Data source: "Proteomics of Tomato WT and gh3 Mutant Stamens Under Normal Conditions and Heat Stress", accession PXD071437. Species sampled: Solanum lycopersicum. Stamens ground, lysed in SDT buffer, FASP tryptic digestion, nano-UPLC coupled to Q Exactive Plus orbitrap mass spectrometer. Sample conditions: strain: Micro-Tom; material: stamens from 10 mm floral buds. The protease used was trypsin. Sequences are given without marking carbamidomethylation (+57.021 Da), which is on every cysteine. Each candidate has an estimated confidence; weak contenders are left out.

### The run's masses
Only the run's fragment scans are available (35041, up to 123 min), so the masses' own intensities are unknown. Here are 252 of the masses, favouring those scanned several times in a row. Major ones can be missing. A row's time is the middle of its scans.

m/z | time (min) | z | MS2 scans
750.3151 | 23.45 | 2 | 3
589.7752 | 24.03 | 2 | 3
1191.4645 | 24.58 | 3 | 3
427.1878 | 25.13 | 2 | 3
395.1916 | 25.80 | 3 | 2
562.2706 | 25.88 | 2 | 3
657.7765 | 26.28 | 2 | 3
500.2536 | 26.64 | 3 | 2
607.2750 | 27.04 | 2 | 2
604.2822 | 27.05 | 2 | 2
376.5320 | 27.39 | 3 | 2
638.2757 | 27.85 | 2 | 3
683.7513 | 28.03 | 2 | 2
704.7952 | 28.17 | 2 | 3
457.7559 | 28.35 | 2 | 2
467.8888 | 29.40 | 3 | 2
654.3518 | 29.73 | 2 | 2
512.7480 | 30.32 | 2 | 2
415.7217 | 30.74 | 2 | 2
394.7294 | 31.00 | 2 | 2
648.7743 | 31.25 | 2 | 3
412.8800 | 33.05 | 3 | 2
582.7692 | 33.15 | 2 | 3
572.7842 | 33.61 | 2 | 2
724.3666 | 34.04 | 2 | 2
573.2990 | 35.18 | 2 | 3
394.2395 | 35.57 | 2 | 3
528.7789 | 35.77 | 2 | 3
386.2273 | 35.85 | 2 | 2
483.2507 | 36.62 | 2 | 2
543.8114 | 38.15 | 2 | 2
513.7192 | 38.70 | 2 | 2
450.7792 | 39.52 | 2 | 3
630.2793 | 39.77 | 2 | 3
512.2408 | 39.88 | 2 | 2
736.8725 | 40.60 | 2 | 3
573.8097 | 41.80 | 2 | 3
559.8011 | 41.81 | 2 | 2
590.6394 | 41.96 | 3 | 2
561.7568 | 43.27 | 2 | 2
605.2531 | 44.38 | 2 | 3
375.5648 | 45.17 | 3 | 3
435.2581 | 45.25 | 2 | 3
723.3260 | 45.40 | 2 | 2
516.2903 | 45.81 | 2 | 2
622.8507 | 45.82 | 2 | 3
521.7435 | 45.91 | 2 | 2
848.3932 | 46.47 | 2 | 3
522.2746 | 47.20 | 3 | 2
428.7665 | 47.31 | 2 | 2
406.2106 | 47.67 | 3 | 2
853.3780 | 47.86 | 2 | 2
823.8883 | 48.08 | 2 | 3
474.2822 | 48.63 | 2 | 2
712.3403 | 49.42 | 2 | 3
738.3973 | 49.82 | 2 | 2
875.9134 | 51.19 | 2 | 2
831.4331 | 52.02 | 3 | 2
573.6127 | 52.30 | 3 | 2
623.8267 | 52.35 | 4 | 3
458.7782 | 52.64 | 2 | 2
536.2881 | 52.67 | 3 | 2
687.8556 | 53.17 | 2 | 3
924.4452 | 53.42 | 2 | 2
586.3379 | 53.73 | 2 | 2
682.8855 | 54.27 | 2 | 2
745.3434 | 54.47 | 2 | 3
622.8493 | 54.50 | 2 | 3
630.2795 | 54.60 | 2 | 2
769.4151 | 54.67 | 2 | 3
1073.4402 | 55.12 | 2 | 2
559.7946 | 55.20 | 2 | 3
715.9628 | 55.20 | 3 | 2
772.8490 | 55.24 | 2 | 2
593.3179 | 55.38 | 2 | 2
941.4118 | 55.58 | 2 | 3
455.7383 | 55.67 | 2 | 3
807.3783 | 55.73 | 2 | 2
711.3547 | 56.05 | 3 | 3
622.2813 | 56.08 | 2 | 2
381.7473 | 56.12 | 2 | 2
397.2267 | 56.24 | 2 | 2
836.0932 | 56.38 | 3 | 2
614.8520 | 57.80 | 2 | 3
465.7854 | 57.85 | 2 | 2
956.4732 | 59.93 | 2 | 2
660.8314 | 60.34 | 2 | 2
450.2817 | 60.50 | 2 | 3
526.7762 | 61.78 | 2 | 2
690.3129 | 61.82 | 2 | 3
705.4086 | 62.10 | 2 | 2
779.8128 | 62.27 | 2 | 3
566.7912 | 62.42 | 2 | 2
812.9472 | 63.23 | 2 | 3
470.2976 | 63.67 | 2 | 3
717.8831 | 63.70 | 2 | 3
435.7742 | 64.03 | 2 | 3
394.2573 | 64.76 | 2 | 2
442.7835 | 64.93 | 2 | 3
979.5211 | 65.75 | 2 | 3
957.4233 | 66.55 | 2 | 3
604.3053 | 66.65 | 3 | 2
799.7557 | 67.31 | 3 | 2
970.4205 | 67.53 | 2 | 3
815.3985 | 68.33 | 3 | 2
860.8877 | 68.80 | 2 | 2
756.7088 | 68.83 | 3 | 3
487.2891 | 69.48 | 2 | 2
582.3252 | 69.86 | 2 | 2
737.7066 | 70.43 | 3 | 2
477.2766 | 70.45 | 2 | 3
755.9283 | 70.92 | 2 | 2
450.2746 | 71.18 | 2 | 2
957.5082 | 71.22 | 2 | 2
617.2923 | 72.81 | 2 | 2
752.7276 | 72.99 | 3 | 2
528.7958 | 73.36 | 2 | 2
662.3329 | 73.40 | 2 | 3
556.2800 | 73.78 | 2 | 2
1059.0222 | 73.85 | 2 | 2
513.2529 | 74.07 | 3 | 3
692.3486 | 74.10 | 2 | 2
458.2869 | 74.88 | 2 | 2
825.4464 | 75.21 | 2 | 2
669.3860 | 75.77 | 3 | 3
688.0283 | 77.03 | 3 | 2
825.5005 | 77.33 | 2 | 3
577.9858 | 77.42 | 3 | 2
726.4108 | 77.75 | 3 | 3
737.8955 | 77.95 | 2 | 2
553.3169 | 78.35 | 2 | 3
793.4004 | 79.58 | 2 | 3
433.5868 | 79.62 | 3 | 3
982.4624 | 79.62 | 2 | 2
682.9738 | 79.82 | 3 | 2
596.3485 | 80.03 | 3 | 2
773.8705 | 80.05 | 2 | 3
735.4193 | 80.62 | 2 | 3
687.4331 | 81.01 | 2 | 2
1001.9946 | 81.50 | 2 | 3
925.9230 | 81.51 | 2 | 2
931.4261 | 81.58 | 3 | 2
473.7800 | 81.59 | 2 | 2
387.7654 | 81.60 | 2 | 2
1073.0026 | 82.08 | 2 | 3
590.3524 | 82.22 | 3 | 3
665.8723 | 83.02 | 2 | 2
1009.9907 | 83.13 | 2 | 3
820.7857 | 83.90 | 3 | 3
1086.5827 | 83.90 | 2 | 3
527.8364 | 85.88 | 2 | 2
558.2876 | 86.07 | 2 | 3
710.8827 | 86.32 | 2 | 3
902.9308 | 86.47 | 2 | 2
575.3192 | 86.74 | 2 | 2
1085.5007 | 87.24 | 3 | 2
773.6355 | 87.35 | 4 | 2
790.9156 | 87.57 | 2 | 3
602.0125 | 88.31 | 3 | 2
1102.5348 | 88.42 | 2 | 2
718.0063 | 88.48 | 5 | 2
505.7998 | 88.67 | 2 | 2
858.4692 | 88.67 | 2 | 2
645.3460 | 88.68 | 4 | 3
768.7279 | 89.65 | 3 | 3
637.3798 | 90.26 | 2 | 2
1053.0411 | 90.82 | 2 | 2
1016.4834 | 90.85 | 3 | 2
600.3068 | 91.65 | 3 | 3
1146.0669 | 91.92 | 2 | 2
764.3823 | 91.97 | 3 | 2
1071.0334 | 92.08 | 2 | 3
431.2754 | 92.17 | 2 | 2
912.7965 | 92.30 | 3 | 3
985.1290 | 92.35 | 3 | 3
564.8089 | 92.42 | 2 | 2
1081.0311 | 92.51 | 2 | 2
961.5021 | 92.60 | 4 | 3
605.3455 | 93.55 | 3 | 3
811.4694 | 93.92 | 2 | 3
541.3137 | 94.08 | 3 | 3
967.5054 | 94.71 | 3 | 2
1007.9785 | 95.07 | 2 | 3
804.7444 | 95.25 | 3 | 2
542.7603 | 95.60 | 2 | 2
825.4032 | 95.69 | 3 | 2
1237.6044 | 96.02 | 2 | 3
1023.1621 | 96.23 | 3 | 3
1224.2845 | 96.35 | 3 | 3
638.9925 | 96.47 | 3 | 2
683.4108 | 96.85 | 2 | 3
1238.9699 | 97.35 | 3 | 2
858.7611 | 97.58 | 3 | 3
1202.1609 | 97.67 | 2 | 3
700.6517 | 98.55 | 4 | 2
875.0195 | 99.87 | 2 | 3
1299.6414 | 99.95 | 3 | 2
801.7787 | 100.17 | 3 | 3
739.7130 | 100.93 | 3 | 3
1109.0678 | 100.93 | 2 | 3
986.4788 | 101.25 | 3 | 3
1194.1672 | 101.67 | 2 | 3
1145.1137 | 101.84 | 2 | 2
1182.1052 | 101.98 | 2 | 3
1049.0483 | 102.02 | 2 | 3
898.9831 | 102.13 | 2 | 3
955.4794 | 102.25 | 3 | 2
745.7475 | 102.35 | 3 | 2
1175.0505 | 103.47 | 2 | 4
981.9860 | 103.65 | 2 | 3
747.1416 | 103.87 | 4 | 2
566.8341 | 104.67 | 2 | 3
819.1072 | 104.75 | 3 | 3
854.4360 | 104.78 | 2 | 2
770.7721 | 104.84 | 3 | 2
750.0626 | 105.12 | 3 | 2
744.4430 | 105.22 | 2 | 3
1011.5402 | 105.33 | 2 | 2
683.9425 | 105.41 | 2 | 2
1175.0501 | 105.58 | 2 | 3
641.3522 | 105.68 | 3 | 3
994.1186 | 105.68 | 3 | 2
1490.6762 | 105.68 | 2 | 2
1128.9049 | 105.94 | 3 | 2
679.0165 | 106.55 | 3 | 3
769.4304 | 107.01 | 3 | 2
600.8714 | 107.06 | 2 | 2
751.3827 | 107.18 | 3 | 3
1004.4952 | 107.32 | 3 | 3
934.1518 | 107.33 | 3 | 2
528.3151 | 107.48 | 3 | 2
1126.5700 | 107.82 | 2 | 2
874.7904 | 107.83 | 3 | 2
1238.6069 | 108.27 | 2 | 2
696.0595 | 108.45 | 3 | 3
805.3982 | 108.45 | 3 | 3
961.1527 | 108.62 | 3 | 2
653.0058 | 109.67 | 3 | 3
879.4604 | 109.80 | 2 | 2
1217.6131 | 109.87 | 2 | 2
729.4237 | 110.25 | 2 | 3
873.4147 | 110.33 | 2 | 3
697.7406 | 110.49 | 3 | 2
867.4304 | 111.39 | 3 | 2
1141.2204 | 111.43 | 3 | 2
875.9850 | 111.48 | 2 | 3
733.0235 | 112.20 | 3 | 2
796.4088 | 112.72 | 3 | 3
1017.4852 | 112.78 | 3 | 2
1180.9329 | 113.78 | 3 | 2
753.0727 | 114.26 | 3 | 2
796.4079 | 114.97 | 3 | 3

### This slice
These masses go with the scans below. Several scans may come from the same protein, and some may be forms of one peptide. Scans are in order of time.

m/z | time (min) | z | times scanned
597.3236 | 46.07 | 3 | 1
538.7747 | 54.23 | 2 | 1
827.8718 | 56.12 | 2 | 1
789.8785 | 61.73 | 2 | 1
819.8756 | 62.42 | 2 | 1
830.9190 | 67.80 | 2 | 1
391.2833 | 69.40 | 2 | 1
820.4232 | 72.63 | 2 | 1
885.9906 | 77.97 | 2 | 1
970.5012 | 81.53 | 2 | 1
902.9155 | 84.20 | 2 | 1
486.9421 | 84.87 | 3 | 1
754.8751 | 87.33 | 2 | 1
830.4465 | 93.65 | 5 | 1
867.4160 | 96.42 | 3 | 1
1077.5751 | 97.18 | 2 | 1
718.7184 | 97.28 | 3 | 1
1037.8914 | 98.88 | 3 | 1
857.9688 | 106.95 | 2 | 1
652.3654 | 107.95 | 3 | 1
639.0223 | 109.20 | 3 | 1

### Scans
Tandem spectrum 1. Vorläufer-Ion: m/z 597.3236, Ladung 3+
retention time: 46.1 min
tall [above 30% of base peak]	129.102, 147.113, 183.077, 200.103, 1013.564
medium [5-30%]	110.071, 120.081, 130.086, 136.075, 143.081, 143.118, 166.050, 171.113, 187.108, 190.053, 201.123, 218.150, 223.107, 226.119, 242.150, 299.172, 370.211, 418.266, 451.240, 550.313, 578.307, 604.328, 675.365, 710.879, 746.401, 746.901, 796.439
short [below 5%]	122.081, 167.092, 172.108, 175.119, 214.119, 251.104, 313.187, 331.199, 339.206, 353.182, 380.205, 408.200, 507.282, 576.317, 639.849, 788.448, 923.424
Fragment assignments:
mz,ion
147.11,y1 +K
218.15,y2 +A
418.27,y4 +SL
604.33,y6 +AD
675.37,y7 +A
788.45,y8 +I
1013.56,y10 +PQ
507.28,y10^2
639.85,y13^2 +AGH
710.88,y15^2 +AA
746.40,y16^2 +A
200.10,b2 +AQ
299.17,b3 +V
370.21,b4 +A
129.10,y1-18
130.09,y1-17
201.12,y2-17
183.08,b2-17
353.18,b4-17
380.21,b9-18^2
172.11,a2
143.08,int AA
143.12,int VA-28
171.11,int VA
214.12,int AAA
226.12,int PQ
242.15,int QI
313.19,int QIA
339.21,int PQI
110.07,imm(H)
746.90,y16^2 iso1
Candidate sequences:
1. AQVAAAAGHPQIAADSLAK (99%)
Source protein: Signal recognition particle subunit SRP72 (A0A3Q7IXH4)

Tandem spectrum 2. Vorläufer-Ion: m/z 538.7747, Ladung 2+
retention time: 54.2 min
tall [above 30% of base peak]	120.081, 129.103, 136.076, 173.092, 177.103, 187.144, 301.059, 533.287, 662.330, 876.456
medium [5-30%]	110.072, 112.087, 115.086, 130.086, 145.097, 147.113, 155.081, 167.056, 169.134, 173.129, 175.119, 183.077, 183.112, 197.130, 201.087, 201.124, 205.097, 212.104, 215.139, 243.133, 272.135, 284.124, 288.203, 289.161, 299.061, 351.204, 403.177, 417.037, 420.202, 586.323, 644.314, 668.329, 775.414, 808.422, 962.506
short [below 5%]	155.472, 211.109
Fragment assignments:
mz,ion
175.12,y1 +R
289.16,y2 +N
420.20,y3 +M
533.29,y4 +L
662.33,y5 +E
775.41,y6 +L
876.46,y7 +T
201.09,b2 +EA
272.14,y2-17
403.18,y3-17
644.31,y5-18
183.08,b2-18
284.12,b3-18
173.09,a2
187.14,int TL-28
197.13,int TL-18
215.14,int TL
243.13,int LE
112.09,imm(R-17)
Candidate sequences:
1. EATLELMNR (99%)
Source protein: 4-hydroxy-3-methylbut-2-enyl diphosphate reductase (HDR, D0VNY3)

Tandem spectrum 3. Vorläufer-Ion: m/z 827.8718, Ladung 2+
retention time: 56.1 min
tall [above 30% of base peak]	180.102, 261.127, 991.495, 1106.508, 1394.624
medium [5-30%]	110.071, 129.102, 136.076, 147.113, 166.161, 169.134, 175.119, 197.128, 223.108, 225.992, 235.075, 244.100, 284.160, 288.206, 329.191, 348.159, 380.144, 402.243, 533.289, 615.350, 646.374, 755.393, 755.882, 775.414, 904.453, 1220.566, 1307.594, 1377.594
Fragment assignments:
mz,ion
175.12,y1 +R
288.21,y2 +I
402.24,y3 +N
533.29,y4 +M
646.37,y5 +I
775.41,y6 +E
904.45,y7 +E
991.50,y8 +S
1106.51,y9 +D
1220.57,y10 +N
1307.59,y11 +S
1394.62,y12 +S
261.13,b2 +LM(ox)
348.16,b3 +S
1377.59,y12-17
197.13,b2-64
284.16,b3-64
235.08,int M(ox)S
Candidate sequences:
1. LM(ox)SSNDSEEIMNIR (99%)
Source protein: Glycosyltransferase (GAME1, A0A3Q7H9C9)

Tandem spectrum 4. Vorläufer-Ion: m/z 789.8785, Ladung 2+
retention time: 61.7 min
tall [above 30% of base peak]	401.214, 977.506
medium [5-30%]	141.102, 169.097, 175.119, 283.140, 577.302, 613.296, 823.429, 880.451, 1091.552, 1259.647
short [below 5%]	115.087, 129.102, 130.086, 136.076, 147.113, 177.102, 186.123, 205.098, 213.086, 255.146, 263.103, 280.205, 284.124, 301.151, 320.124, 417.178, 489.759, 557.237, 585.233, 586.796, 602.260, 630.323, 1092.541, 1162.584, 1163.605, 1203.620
Fragment assignments:
mz,ion
175.12,y1 +R
401.21,y3 +PE
613.30,y5 +PD
823.43,y7 +PL
880.45,y8 +G
977.51,y9 +P
1091.55,y10 +N
1162.58,y11 +A
1259.65,y12 +P
630.32,y12^2
205.10,b2 +GF
320.12,b3 +D
417.18,b4 +P
602.26,b6 +AN
585.23,b6-17
177.10,a2
141.10,int PA-28
169.10,int PA
213.09,int DP
263.10,int FD
283.14,int PAN
284.12,int DPA
577.30,int PGPLPD
Candidate sequences:
1. GFDPANPGPLPDPER (99%)
Source protein: Signal recognition particle subunit SRP72 (A0A3Q7IXH4)

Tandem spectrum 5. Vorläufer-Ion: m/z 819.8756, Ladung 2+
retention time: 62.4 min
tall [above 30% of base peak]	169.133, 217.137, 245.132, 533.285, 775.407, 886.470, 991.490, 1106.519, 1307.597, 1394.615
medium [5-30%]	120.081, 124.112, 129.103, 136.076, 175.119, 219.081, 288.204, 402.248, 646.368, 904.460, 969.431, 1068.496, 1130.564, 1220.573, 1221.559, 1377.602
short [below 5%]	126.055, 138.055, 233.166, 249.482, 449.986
Relative to scan 3, the neutral mass is about 15.99 Da lighter. The peaks in common include scan 3's y5, y6, y7, y8, y9, y10, y11 and y12. Shifted by that mass: scan 3's b2 to 245.13.
Fragment assignments:
mz,ion
175.12,y1 +R
288.20,y2 +I
402.25,y3 +N
533.29,y4 +M
646.37,y5 +I
775.41,y6 +E
904.46,y7 +E
991.49,y8 +S
1106.52,y9 +D
1220.57,y10 +N
1307.60,y11 +S
1394.62,y12 +S
245.13,b2 +LM
1377.60,y12-17
217.14,a2
219.08,int MS
Candidate sequences:
1. LMSSNDSEEIMNIR (99%)
Source protein: Glycosyltransferase (GAME1, A0A3Q7H9C9)

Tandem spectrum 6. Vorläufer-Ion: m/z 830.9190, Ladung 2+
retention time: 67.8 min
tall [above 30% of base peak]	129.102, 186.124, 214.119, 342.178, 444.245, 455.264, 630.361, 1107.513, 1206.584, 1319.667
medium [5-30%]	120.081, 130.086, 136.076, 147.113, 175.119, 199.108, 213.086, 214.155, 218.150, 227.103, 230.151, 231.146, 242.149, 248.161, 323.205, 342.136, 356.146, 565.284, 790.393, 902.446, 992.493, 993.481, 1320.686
Fragment assignments:
mz,ion
147.11,y1 +K
248.16,y2 +T
630.36,y5 +PWV
790.39,y6 +C
992.49,y8 +TT
1107.51,y9 +D
1206.58,y10 +V
1319.67,y11 +I
214.12,b2 +NV
342.18,b3 +Q
455.26,b4 +I
129.10,y1-18
130.09,y1-17
230.15,y2-18
186.12,a2
214.16,int QI-28
242.15,int QI
Candidate sequences:
1. NVQIVDTTCPWVTK (99%)
Source protein: 4-hydroxy-3-methylbut-2-enyl diphosphate reductase (HDR, D0VNY3)

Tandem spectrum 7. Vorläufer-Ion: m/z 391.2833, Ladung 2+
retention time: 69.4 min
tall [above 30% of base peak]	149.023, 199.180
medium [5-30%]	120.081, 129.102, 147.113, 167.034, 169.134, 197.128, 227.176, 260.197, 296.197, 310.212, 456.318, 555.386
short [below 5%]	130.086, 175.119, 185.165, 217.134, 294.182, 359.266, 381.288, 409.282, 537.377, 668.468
Fragment assignments:
mz,ion
147.11,y1 +K
260.20,y2 +L
359.27,y3 +V
456.32,y4 +P
555.39,y5 +V
668.47,y6 +I
227.18,b2 +LI
129.10,y1-18
130.09,y1-17
199.18,a2
296.20,int VPV
310.21,int IVP
409.28,int IVPV
Candidate sequences:
1. LIVPVLK (45%)
2. LLVPVLK (45%)
Source protein: DNA repair protein UVH3 (A0A3Q7F074)

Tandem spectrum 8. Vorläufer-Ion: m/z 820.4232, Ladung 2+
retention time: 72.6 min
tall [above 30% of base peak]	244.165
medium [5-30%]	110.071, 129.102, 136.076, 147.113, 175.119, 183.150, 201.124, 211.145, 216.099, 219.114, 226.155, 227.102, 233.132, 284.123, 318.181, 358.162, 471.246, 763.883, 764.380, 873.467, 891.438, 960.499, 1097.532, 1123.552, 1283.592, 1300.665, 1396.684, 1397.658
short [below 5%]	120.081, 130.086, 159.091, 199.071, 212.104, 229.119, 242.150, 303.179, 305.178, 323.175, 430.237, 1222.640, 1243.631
Fragment assignments:
mz,ion
147.11,y1 +K
244.17,y2 +P
430.24,y4 +AD
873.47,y9
960.50,y10 +S
1243.63,y12 +PW
1300.67,y13 +G
763.88,y15^2 +PE
211.15,b2 +LP
1097.53,b11
1396.68,b14 +IAD
129.10,y1-18
130.09,y1-17
226.16,y2-18
183.15,a2
227.10,int PE
284.12,int PEG
159.09,imm(W)
Candidate sequences:
1. LPEGPWSATSAIADPK (99%)
Source protein: VOC domain-containing protein (LOC101245290, A0A3Q7I6C7)

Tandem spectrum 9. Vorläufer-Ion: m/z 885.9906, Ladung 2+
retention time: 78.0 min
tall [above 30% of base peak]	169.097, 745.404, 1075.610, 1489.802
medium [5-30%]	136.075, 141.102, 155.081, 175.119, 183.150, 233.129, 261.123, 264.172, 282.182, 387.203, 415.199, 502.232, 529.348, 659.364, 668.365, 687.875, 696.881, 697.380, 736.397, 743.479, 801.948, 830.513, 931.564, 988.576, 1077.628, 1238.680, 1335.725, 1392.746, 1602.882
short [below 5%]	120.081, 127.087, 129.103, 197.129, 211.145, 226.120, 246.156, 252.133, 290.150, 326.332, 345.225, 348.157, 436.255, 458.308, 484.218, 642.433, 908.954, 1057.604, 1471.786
Fragment assignments:
mz,ion
175.12,y1 +R
246.16,y2 +A
345.23,y3 +V
458.31,y4 +L
529.35,y5 +A
642.43,y6 +L
743.48,y7 +T
830.51,y8 +S
931.56,y9 +T
988.58,y10 +G
1075.61,y11 +S
1238.68,y12 +Y
1335.73,y13 +P
668.37,y13^2
1392.75,y14 +G
696.88,y14^2
1489.80,y15 +P
745.40,y15^2
1602.88,y16 +L
801.95,y16^2
169.10,b2 +AP
282.18,b3 +L
436.26,b5 +PG
1057.60,y11-18
659.36,y13-18^2
687.88,y14-18^2
1471.79,y15-18
736.40,y15-18^2
264.17,b3-18
141.10,a2
127.09,int PG-28
155.08,int PG
183.15,int PL-28
211.15,int PL
233.13,int PY-28
252.13,int PGP
261.12,int PY
348.16,int PYS
415.20,int PGPY
502.23,int PGPYS
136.08,imm(Y)
697.38,y14^2 iso1
Candidate sequences:
1. APLPGPYSGTSTLALVAR (99%)
Source protein: Protein Aucsia-2 (Aucsia-2, A0A3Q7FEB6)

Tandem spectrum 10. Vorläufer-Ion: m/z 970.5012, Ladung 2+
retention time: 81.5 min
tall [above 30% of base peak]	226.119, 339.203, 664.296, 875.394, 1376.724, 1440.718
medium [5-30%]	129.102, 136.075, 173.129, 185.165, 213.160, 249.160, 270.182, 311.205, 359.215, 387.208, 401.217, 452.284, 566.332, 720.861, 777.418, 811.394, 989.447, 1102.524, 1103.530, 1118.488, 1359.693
Fragment assignments: -
Candidate sequences: no peptide assigned

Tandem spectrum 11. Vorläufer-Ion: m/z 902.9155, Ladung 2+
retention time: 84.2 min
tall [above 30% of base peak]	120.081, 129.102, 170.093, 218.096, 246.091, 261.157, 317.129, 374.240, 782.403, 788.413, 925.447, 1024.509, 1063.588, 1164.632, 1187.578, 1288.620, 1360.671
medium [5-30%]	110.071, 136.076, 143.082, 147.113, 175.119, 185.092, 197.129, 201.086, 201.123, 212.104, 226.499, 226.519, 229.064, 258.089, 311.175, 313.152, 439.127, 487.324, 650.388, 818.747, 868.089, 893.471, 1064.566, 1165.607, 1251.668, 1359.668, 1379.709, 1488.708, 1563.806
Fragment assignments:
mz,ion
147.11,y1 +K
261.16,y3 +GG
374.24,y4 +L
487.32,y5 +I
650.39,y6 +Y
925.45,y8 +CD
1024.51,y9 +V
1187.58,y10 +Y
1288.62,y11 +T
1359.67,y12 +A
1488.71,y13 +E
246.09,b2 +NM
317.13,b3 +A
129.10,y1-18
229.06,b2-17
218.10,a2
201.09,int AE
439.13,int CDY
136.08,imm(Y)
1360.67,y12 iso1
Candidate sequences:
1. NMAEATYVCDYILGGK (99%)
Source protein: 4-hydroxy-3-methylbut-2-enyl diphosphate reductase (HDR, D0VNY3)

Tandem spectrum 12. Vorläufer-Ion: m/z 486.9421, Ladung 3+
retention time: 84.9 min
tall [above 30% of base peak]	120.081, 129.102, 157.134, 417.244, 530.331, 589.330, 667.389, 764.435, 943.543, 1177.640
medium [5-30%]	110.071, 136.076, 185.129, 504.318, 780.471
Fragment assignments:
mz,ion
417.24,y3 +IER
530.33,y4 +L
667.39,y5 +H
780.47,y6 +L
943.54,y7 +Y
1177.64,y9 +SF
589.33,y9^2
185.13,b2 +LA
157.13,a2
110.07,imm(H)
120.08,imm(F)
136.08,imm(Y)
Candidate sequences:
1. LAPSFYLHLIER (99%)
Source protein: VOC domain-containing protein (LOC101245290, A0A3Q7I6C7)

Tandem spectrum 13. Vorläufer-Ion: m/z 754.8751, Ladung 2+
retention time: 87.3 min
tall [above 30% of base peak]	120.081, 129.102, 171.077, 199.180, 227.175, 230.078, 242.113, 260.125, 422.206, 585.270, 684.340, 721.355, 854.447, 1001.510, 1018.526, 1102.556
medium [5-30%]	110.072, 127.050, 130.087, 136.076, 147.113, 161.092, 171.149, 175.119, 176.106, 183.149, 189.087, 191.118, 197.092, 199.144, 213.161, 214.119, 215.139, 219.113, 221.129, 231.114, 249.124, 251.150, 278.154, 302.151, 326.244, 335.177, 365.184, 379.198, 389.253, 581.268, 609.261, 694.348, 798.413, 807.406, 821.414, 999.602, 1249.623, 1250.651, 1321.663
Fragment assignments:
mz,ion
147.11,y1 +K
278.15,y2 +M
365.18,y3 +S
422.21,y4 +G
585.27,y5 +Y
684.34,y6 +V
854.45,y8 +GL
1001.51,y9 +F
1102.56,y10 +T
1249.62,y11 +F
189.09,b2 +TS
260.13,b3 +A
129.10,y1-18
130.09,y1-17
171.08,b2-18
242.11,b3-18
807.41,b8-18
161.09,a2
191.12,int AF-28
213.16,int LV
219.11,int AF
221.13,int FT-28
231.11,int FT-18
249.12,int FT
120.08,imm(F)
136.08,imm(Y)
Candidate sequences:
1. TSAFTFGLVYGSMK (99%)
Source protein: Protein Aucsia-2 (Aucsia-2, A0A3Q7FEB6)

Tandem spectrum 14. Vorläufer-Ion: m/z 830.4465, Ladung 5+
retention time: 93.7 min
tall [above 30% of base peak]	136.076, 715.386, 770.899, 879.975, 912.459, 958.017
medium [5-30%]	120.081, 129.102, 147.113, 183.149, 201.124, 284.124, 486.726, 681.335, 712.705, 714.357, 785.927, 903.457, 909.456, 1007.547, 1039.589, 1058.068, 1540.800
Fragment assignments:
mz,ion
147.11,y1 +K
785.93,y15^2
879.98,y17^2 +TS
958.02,y19^2 +GV
1007.55,y20^2 +V
1058.07,y21^2 +T
681.34,b6
909.46,b8 +VE
714.36,b12^2
1540.80,b13 +L
770.90,b13^2
912.46,b16^2 +PEG
129.10,y1-18
903.46,b16-18^2
201.12,int TV
284.12,int PEG
120.08,imm(F)
Candidate sequences:
1. LMHGELVEKENFLPEGPITVGVTSGASTPDKVVEDVLIK (90%)
Source protein: 4-hydroxy-3-methylbut-2-enyl diphosphate reductase (HDR, D0VNY3)

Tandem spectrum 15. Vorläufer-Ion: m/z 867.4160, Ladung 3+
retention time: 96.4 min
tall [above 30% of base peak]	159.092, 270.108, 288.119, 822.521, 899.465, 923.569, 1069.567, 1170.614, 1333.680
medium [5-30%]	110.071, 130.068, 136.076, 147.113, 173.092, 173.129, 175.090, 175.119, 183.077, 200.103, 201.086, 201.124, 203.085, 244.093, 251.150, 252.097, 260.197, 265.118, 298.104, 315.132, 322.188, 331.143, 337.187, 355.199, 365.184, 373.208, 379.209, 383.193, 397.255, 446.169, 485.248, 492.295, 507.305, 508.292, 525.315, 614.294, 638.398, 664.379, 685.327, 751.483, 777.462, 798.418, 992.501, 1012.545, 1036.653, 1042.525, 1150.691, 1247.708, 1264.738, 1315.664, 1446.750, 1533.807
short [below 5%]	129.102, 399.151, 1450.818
Fragment assignments:
mz,ion
147.11,y1 +K
260.20,y2 +I
397.26,y3 +H
525.32,y4 +Q
638.40,y5 +I
751.48,y6 +L
822.52,y7 +A
923.57,y8 +T
1036.65,y9 +L
1150.69,y10 +N
1264.74,y11 +N
1450.82,y12 +W
1042.53,y19^2
203.09,b2 +MA
331.14,b3 +Q
446.17,b4 +D
129.10,y1-18
507.31,y4-18
508.29,y4-17
1247.71,y11-17
175.09,a2
244.09,int EGG
315.13,int AQD
379.21,int IQH
492.30,int LIQH
110.07,imm(H)
159.09,imm(W)
Candidate sequences:
1. MAQDATDEGGSSWNNLTALIQHIK (99%)
Source protein: Glycosyltransferase (GAME1, A0A3Q7H9C9)
Likely also present: EASIYTGITIAEYFR (2+), giving y1 175.12, b2 201.09, b3 288.12, y2 322.19, y3 485.25, y4 614.29, y5 685.33, y6 798.42, y7 899.47, y8 1012.55, y9 1069.57, y10 1170.61, y11 1333.68

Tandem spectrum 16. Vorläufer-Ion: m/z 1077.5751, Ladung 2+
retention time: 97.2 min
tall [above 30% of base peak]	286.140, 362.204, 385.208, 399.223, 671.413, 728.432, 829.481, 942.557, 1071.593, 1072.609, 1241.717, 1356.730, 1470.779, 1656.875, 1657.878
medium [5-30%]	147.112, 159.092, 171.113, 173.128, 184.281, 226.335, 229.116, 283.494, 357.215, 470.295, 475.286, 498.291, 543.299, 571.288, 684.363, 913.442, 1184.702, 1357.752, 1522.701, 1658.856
Fragment assignments:
mz,ion
147.11,y1 +K
362.20,y4 +GSA
475.29,y5 +I
671.41,y7 +PV
728.43,y8 +G
829.48,y9 +T
942.56,y10 +I
1071.59,y11 +E
1184.70,y12 +I
1241.72,y13 +G
1356.73,y14 +D
1470.78,y15 +N
1656.88,y16 +W
171.11,b2 +IG
399.22,b4 +ID
498.29,b5 +V
684.36,b6 +W
913.44,b8 +ND
470.30,a5
229.12,int ID
286.14,int GID
357.22,int VIGS
385.21,int GIDV
159.09,imm(W)
1657.88,y16 iso1
Candidate sequences:
1. IGIDVWNDGIEITGPVIGSAK (98%)
Source protein: Glycosyltransferase (GAME1, A0A3Q7H9C9)

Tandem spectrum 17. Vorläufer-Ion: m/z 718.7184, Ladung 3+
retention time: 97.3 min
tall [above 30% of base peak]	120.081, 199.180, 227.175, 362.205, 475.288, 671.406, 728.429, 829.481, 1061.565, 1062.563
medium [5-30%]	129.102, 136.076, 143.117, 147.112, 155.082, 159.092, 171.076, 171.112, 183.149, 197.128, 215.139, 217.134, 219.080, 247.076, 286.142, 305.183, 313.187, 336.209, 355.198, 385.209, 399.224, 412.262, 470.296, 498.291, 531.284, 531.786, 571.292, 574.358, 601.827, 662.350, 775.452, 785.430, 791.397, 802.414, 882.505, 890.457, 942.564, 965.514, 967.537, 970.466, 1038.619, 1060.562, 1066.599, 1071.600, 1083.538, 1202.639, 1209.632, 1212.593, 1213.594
Same neutral mass as scan 16, in a different charge state and at about the same time. Recurring here: scan 16's y1, y4, y5, y7, y8, y9, y10 and y11.
Fragment assignments:
mz,ion
147.11,y1 +K
305.18,y3 +SA
362.21,y4 +G
475.29,y5 +I
574.36,y6 +V
671.41,y7 +P
336.21,y7^2
728.43,y8 +G
829.48,y9 +T
942.56,y10 +I
1071.60,y11 +E
171.11,b2 +IG
399.22,b4 +ID
498.29,b5 +V
970.47,b9
1083.54,b10 +I
1212.59,b11 +E
129.10,y1-18
143.12,a2
470.30,a5
286.14,int GID
355.20,int TGPV
385.21,int GIDV
159.09,imm(W)
Candidate sequences:
1. IGIDVWNDGIEITGPVIGSAK (99%)
Source protein: Glycosyltransferase (GAME1, A0A3Q7H9C9)

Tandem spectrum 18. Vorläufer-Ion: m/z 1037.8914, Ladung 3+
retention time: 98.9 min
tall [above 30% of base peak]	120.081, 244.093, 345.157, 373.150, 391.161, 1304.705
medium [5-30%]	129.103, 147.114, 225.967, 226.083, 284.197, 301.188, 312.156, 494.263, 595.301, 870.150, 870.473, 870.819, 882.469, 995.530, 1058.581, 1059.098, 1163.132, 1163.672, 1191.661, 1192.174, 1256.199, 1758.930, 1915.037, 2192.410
Fragment assignments:
mz,ion
147.11,y1 +K
1758.93,y17
1915.04,y19 +GV
1191.66,y24^2
1304.71,y26^2 +PE
244.09,b2 +EN
391.16,b3 +F
129.10,y1-18
226.08,b2-18
373.15,b3-18
494.26,int PEGPI
120.08,imm(F)
1192.17,y24^2 iso1
Candidate sequences:
1. ENFLPEGPITVGVTSGASTPDKVVEDVLIK (90%)
Source protein: 4-hydroxy-3-methylbut-2-enyl diphosphate reductase (HDR, D0VNY3)

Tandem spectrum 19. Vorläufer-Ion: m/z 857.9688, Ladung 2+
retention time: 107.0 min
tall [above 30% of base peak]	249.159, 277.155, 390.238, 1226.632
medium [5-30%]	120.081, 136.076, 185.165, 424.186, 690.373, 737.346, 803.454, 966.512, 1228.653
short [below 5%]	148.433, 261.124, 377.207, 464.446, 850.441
Fragment assignments:
mz,ion
377.21,y3 +TEK
690.37,y6 +AEL
803.45,y7 +L
966.51,y8 +Y
1226.63,y10 +PY
277.16,b2 +YI
390.24,b3 +L
249.16,a2
261.12,int PY
424.19,int PYY
737.35,int PYYLAE
136.08,imm(Y)
Candidate sequences:
1. YILVPYYLAELTEK (99%)
Source protein: PP2A regulatory subunit TAP46 (LOC101267441, A0A3Q7E7S5)

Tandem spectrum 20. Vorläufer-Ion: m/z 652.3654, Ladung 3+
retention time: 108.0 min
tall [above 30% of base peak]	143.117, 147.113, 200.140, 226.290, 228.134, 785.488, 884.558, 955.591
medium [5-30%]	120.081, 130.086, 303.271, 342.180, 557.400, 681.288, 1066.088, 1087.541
Fragment assignments:
mz,ion
147.11,y1 +K
557.40,y5
785.49,y7 +NN
884.56,y8 +V
955.59,y9 +A
228.13,b2 +NL
130.09,y1-17
200.14,a2
Candidate sequences:
1. NLADESSLAVAVNNLIALK (90%)
Source protein: Signal recognition particle subunit SRP72 (A0A3Q7IXH4)

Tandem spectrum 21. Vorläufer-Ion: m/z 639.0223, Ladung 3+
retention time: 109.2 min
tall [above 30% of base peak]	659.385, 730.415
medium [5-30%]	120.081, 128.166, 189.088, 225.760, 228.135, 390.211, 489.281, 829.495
Fragment assignments:
mz,ion
390.21,y4
489.28,y5 +V
659.39,y7 +GL
730.42,y8 +A
829.50,y9 +V
189.09,b2 +ST
228.14,int IN
Candidate sequences:
1. STIDSLEINLVAGLVSAGR (90%)
Source protein: Signal recognition particle subunit SRP72 (A0A3Q7IXH4)

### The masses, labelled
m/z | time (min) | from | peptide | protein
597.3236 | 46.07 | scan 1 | AQVAAAAGHPQIAADSLAK | Signal recognition particle subunit SRP72 (A0A3Q7IXH4)
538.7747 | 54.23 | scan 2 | EATLELMNR | HDR
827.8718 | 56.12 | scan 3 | LM(ox)SSNDSEEIMNIR | GAME1
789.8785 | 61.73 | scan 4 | GFDPANPGPLPDPER | Signal recognition particle subunit SRP72 (A0A3Q7IXH4)
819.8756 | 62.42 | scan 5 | LMSSNDSEEIMNIR | GAME1
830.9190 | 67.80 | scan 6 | NVQIVDTTCPWVTK | HDR
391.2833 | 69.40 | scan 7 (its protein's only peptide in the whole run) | LIVPVLK (I or L uncertain) | DNA repair protein UVH3 (A0A3Q7F074) (rests on one peptide)
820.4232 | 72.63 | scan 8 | LPEGPWSATSAIADPK | VOC domain-containing protein (A0A3Q7I6C7)
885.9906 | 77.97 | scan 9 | APLPGPYSGTSTLALVAR | Aucsia-2
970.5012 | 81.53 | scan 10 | unassigned | -
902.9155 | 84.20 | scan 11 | NMAEATYVCDYILGGK | HDR
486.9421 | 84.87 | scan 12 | LAPSFYLHLIER | VOC domain-containing protein (A0A3Q7I6C7)
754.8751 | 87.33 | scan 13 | TSAFTFGLVYGSMK | Aucsia-2
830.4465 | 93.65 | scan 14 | LMHGELVEKENFLPEGPITVGVTSGASTPDKVVEDVLIK | HDR
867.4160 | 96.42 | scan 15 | MAQDATDEGGSSWNNLTALIQHIK | GAME1
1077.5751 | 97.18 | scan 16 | IGIDVWNDGIEITGPVIGSAK | GAME1
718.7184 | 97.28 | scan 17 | IGIDVWNDGIEITGPVIGSAK | GAME1
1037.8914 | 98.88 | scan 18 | ENFLPEGPITVGVTSGASTPDKVVEDVLIK | HDR
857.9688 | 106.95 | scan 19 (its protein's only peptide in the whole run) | YILVPYYLAELTEK | PP2A regulatory subunit TAP46 (A0A3Q7E7S5) (rests on one peptide)
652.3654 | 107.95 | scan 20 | NLADESSLAVAVNNLIALK | Signal recognition particle subunit SRP72 (A0A3Q7IXH4)
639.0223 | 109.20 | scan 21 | STIDSLEINLVAGLVSAGR | Signal recognition particle subunit SRP72 (A0A3Q7IXH4)

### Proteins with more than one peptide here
- Scans 1, 4, 20 and 21: 4 peptides of Signal recognition particle subunit SRP72 (A0A3Q7IXH4). These scans cover residues 146-164, 262-280, 397-415 and 578-592 of its 664 residues.
- Scans 2, 6, 11, 14 and 18: 5 peptides of 4-hydroxy-3-methylbut-2-enyl diphosphate reductase (HDR, D0VNY3). These scans cover residues 76-84, 200-213, 254-269 and 410-448 of its 461 residues.
- Scans 3, 5, 15, 16 and 17: 3 peptides of Glycosyltransferase (GAME1, A0A3Q7H9C9). These scans cover residues 405-425, 433-446 and 455-478 of its 483 residues.
- Scans 8 and 12: 2 peptides of VOC domain-containing protein (LOC101245290, A0A3Q7I6C7). These scans cover residues 65-76 and 82-97 of its 158 residues.
- Scans 9 and 13: 2 peptides of Protein Aucsia-2 (Aucsia-2, A0A3Q7FEB6). These scans cover residues 2-33 of its 53 residues.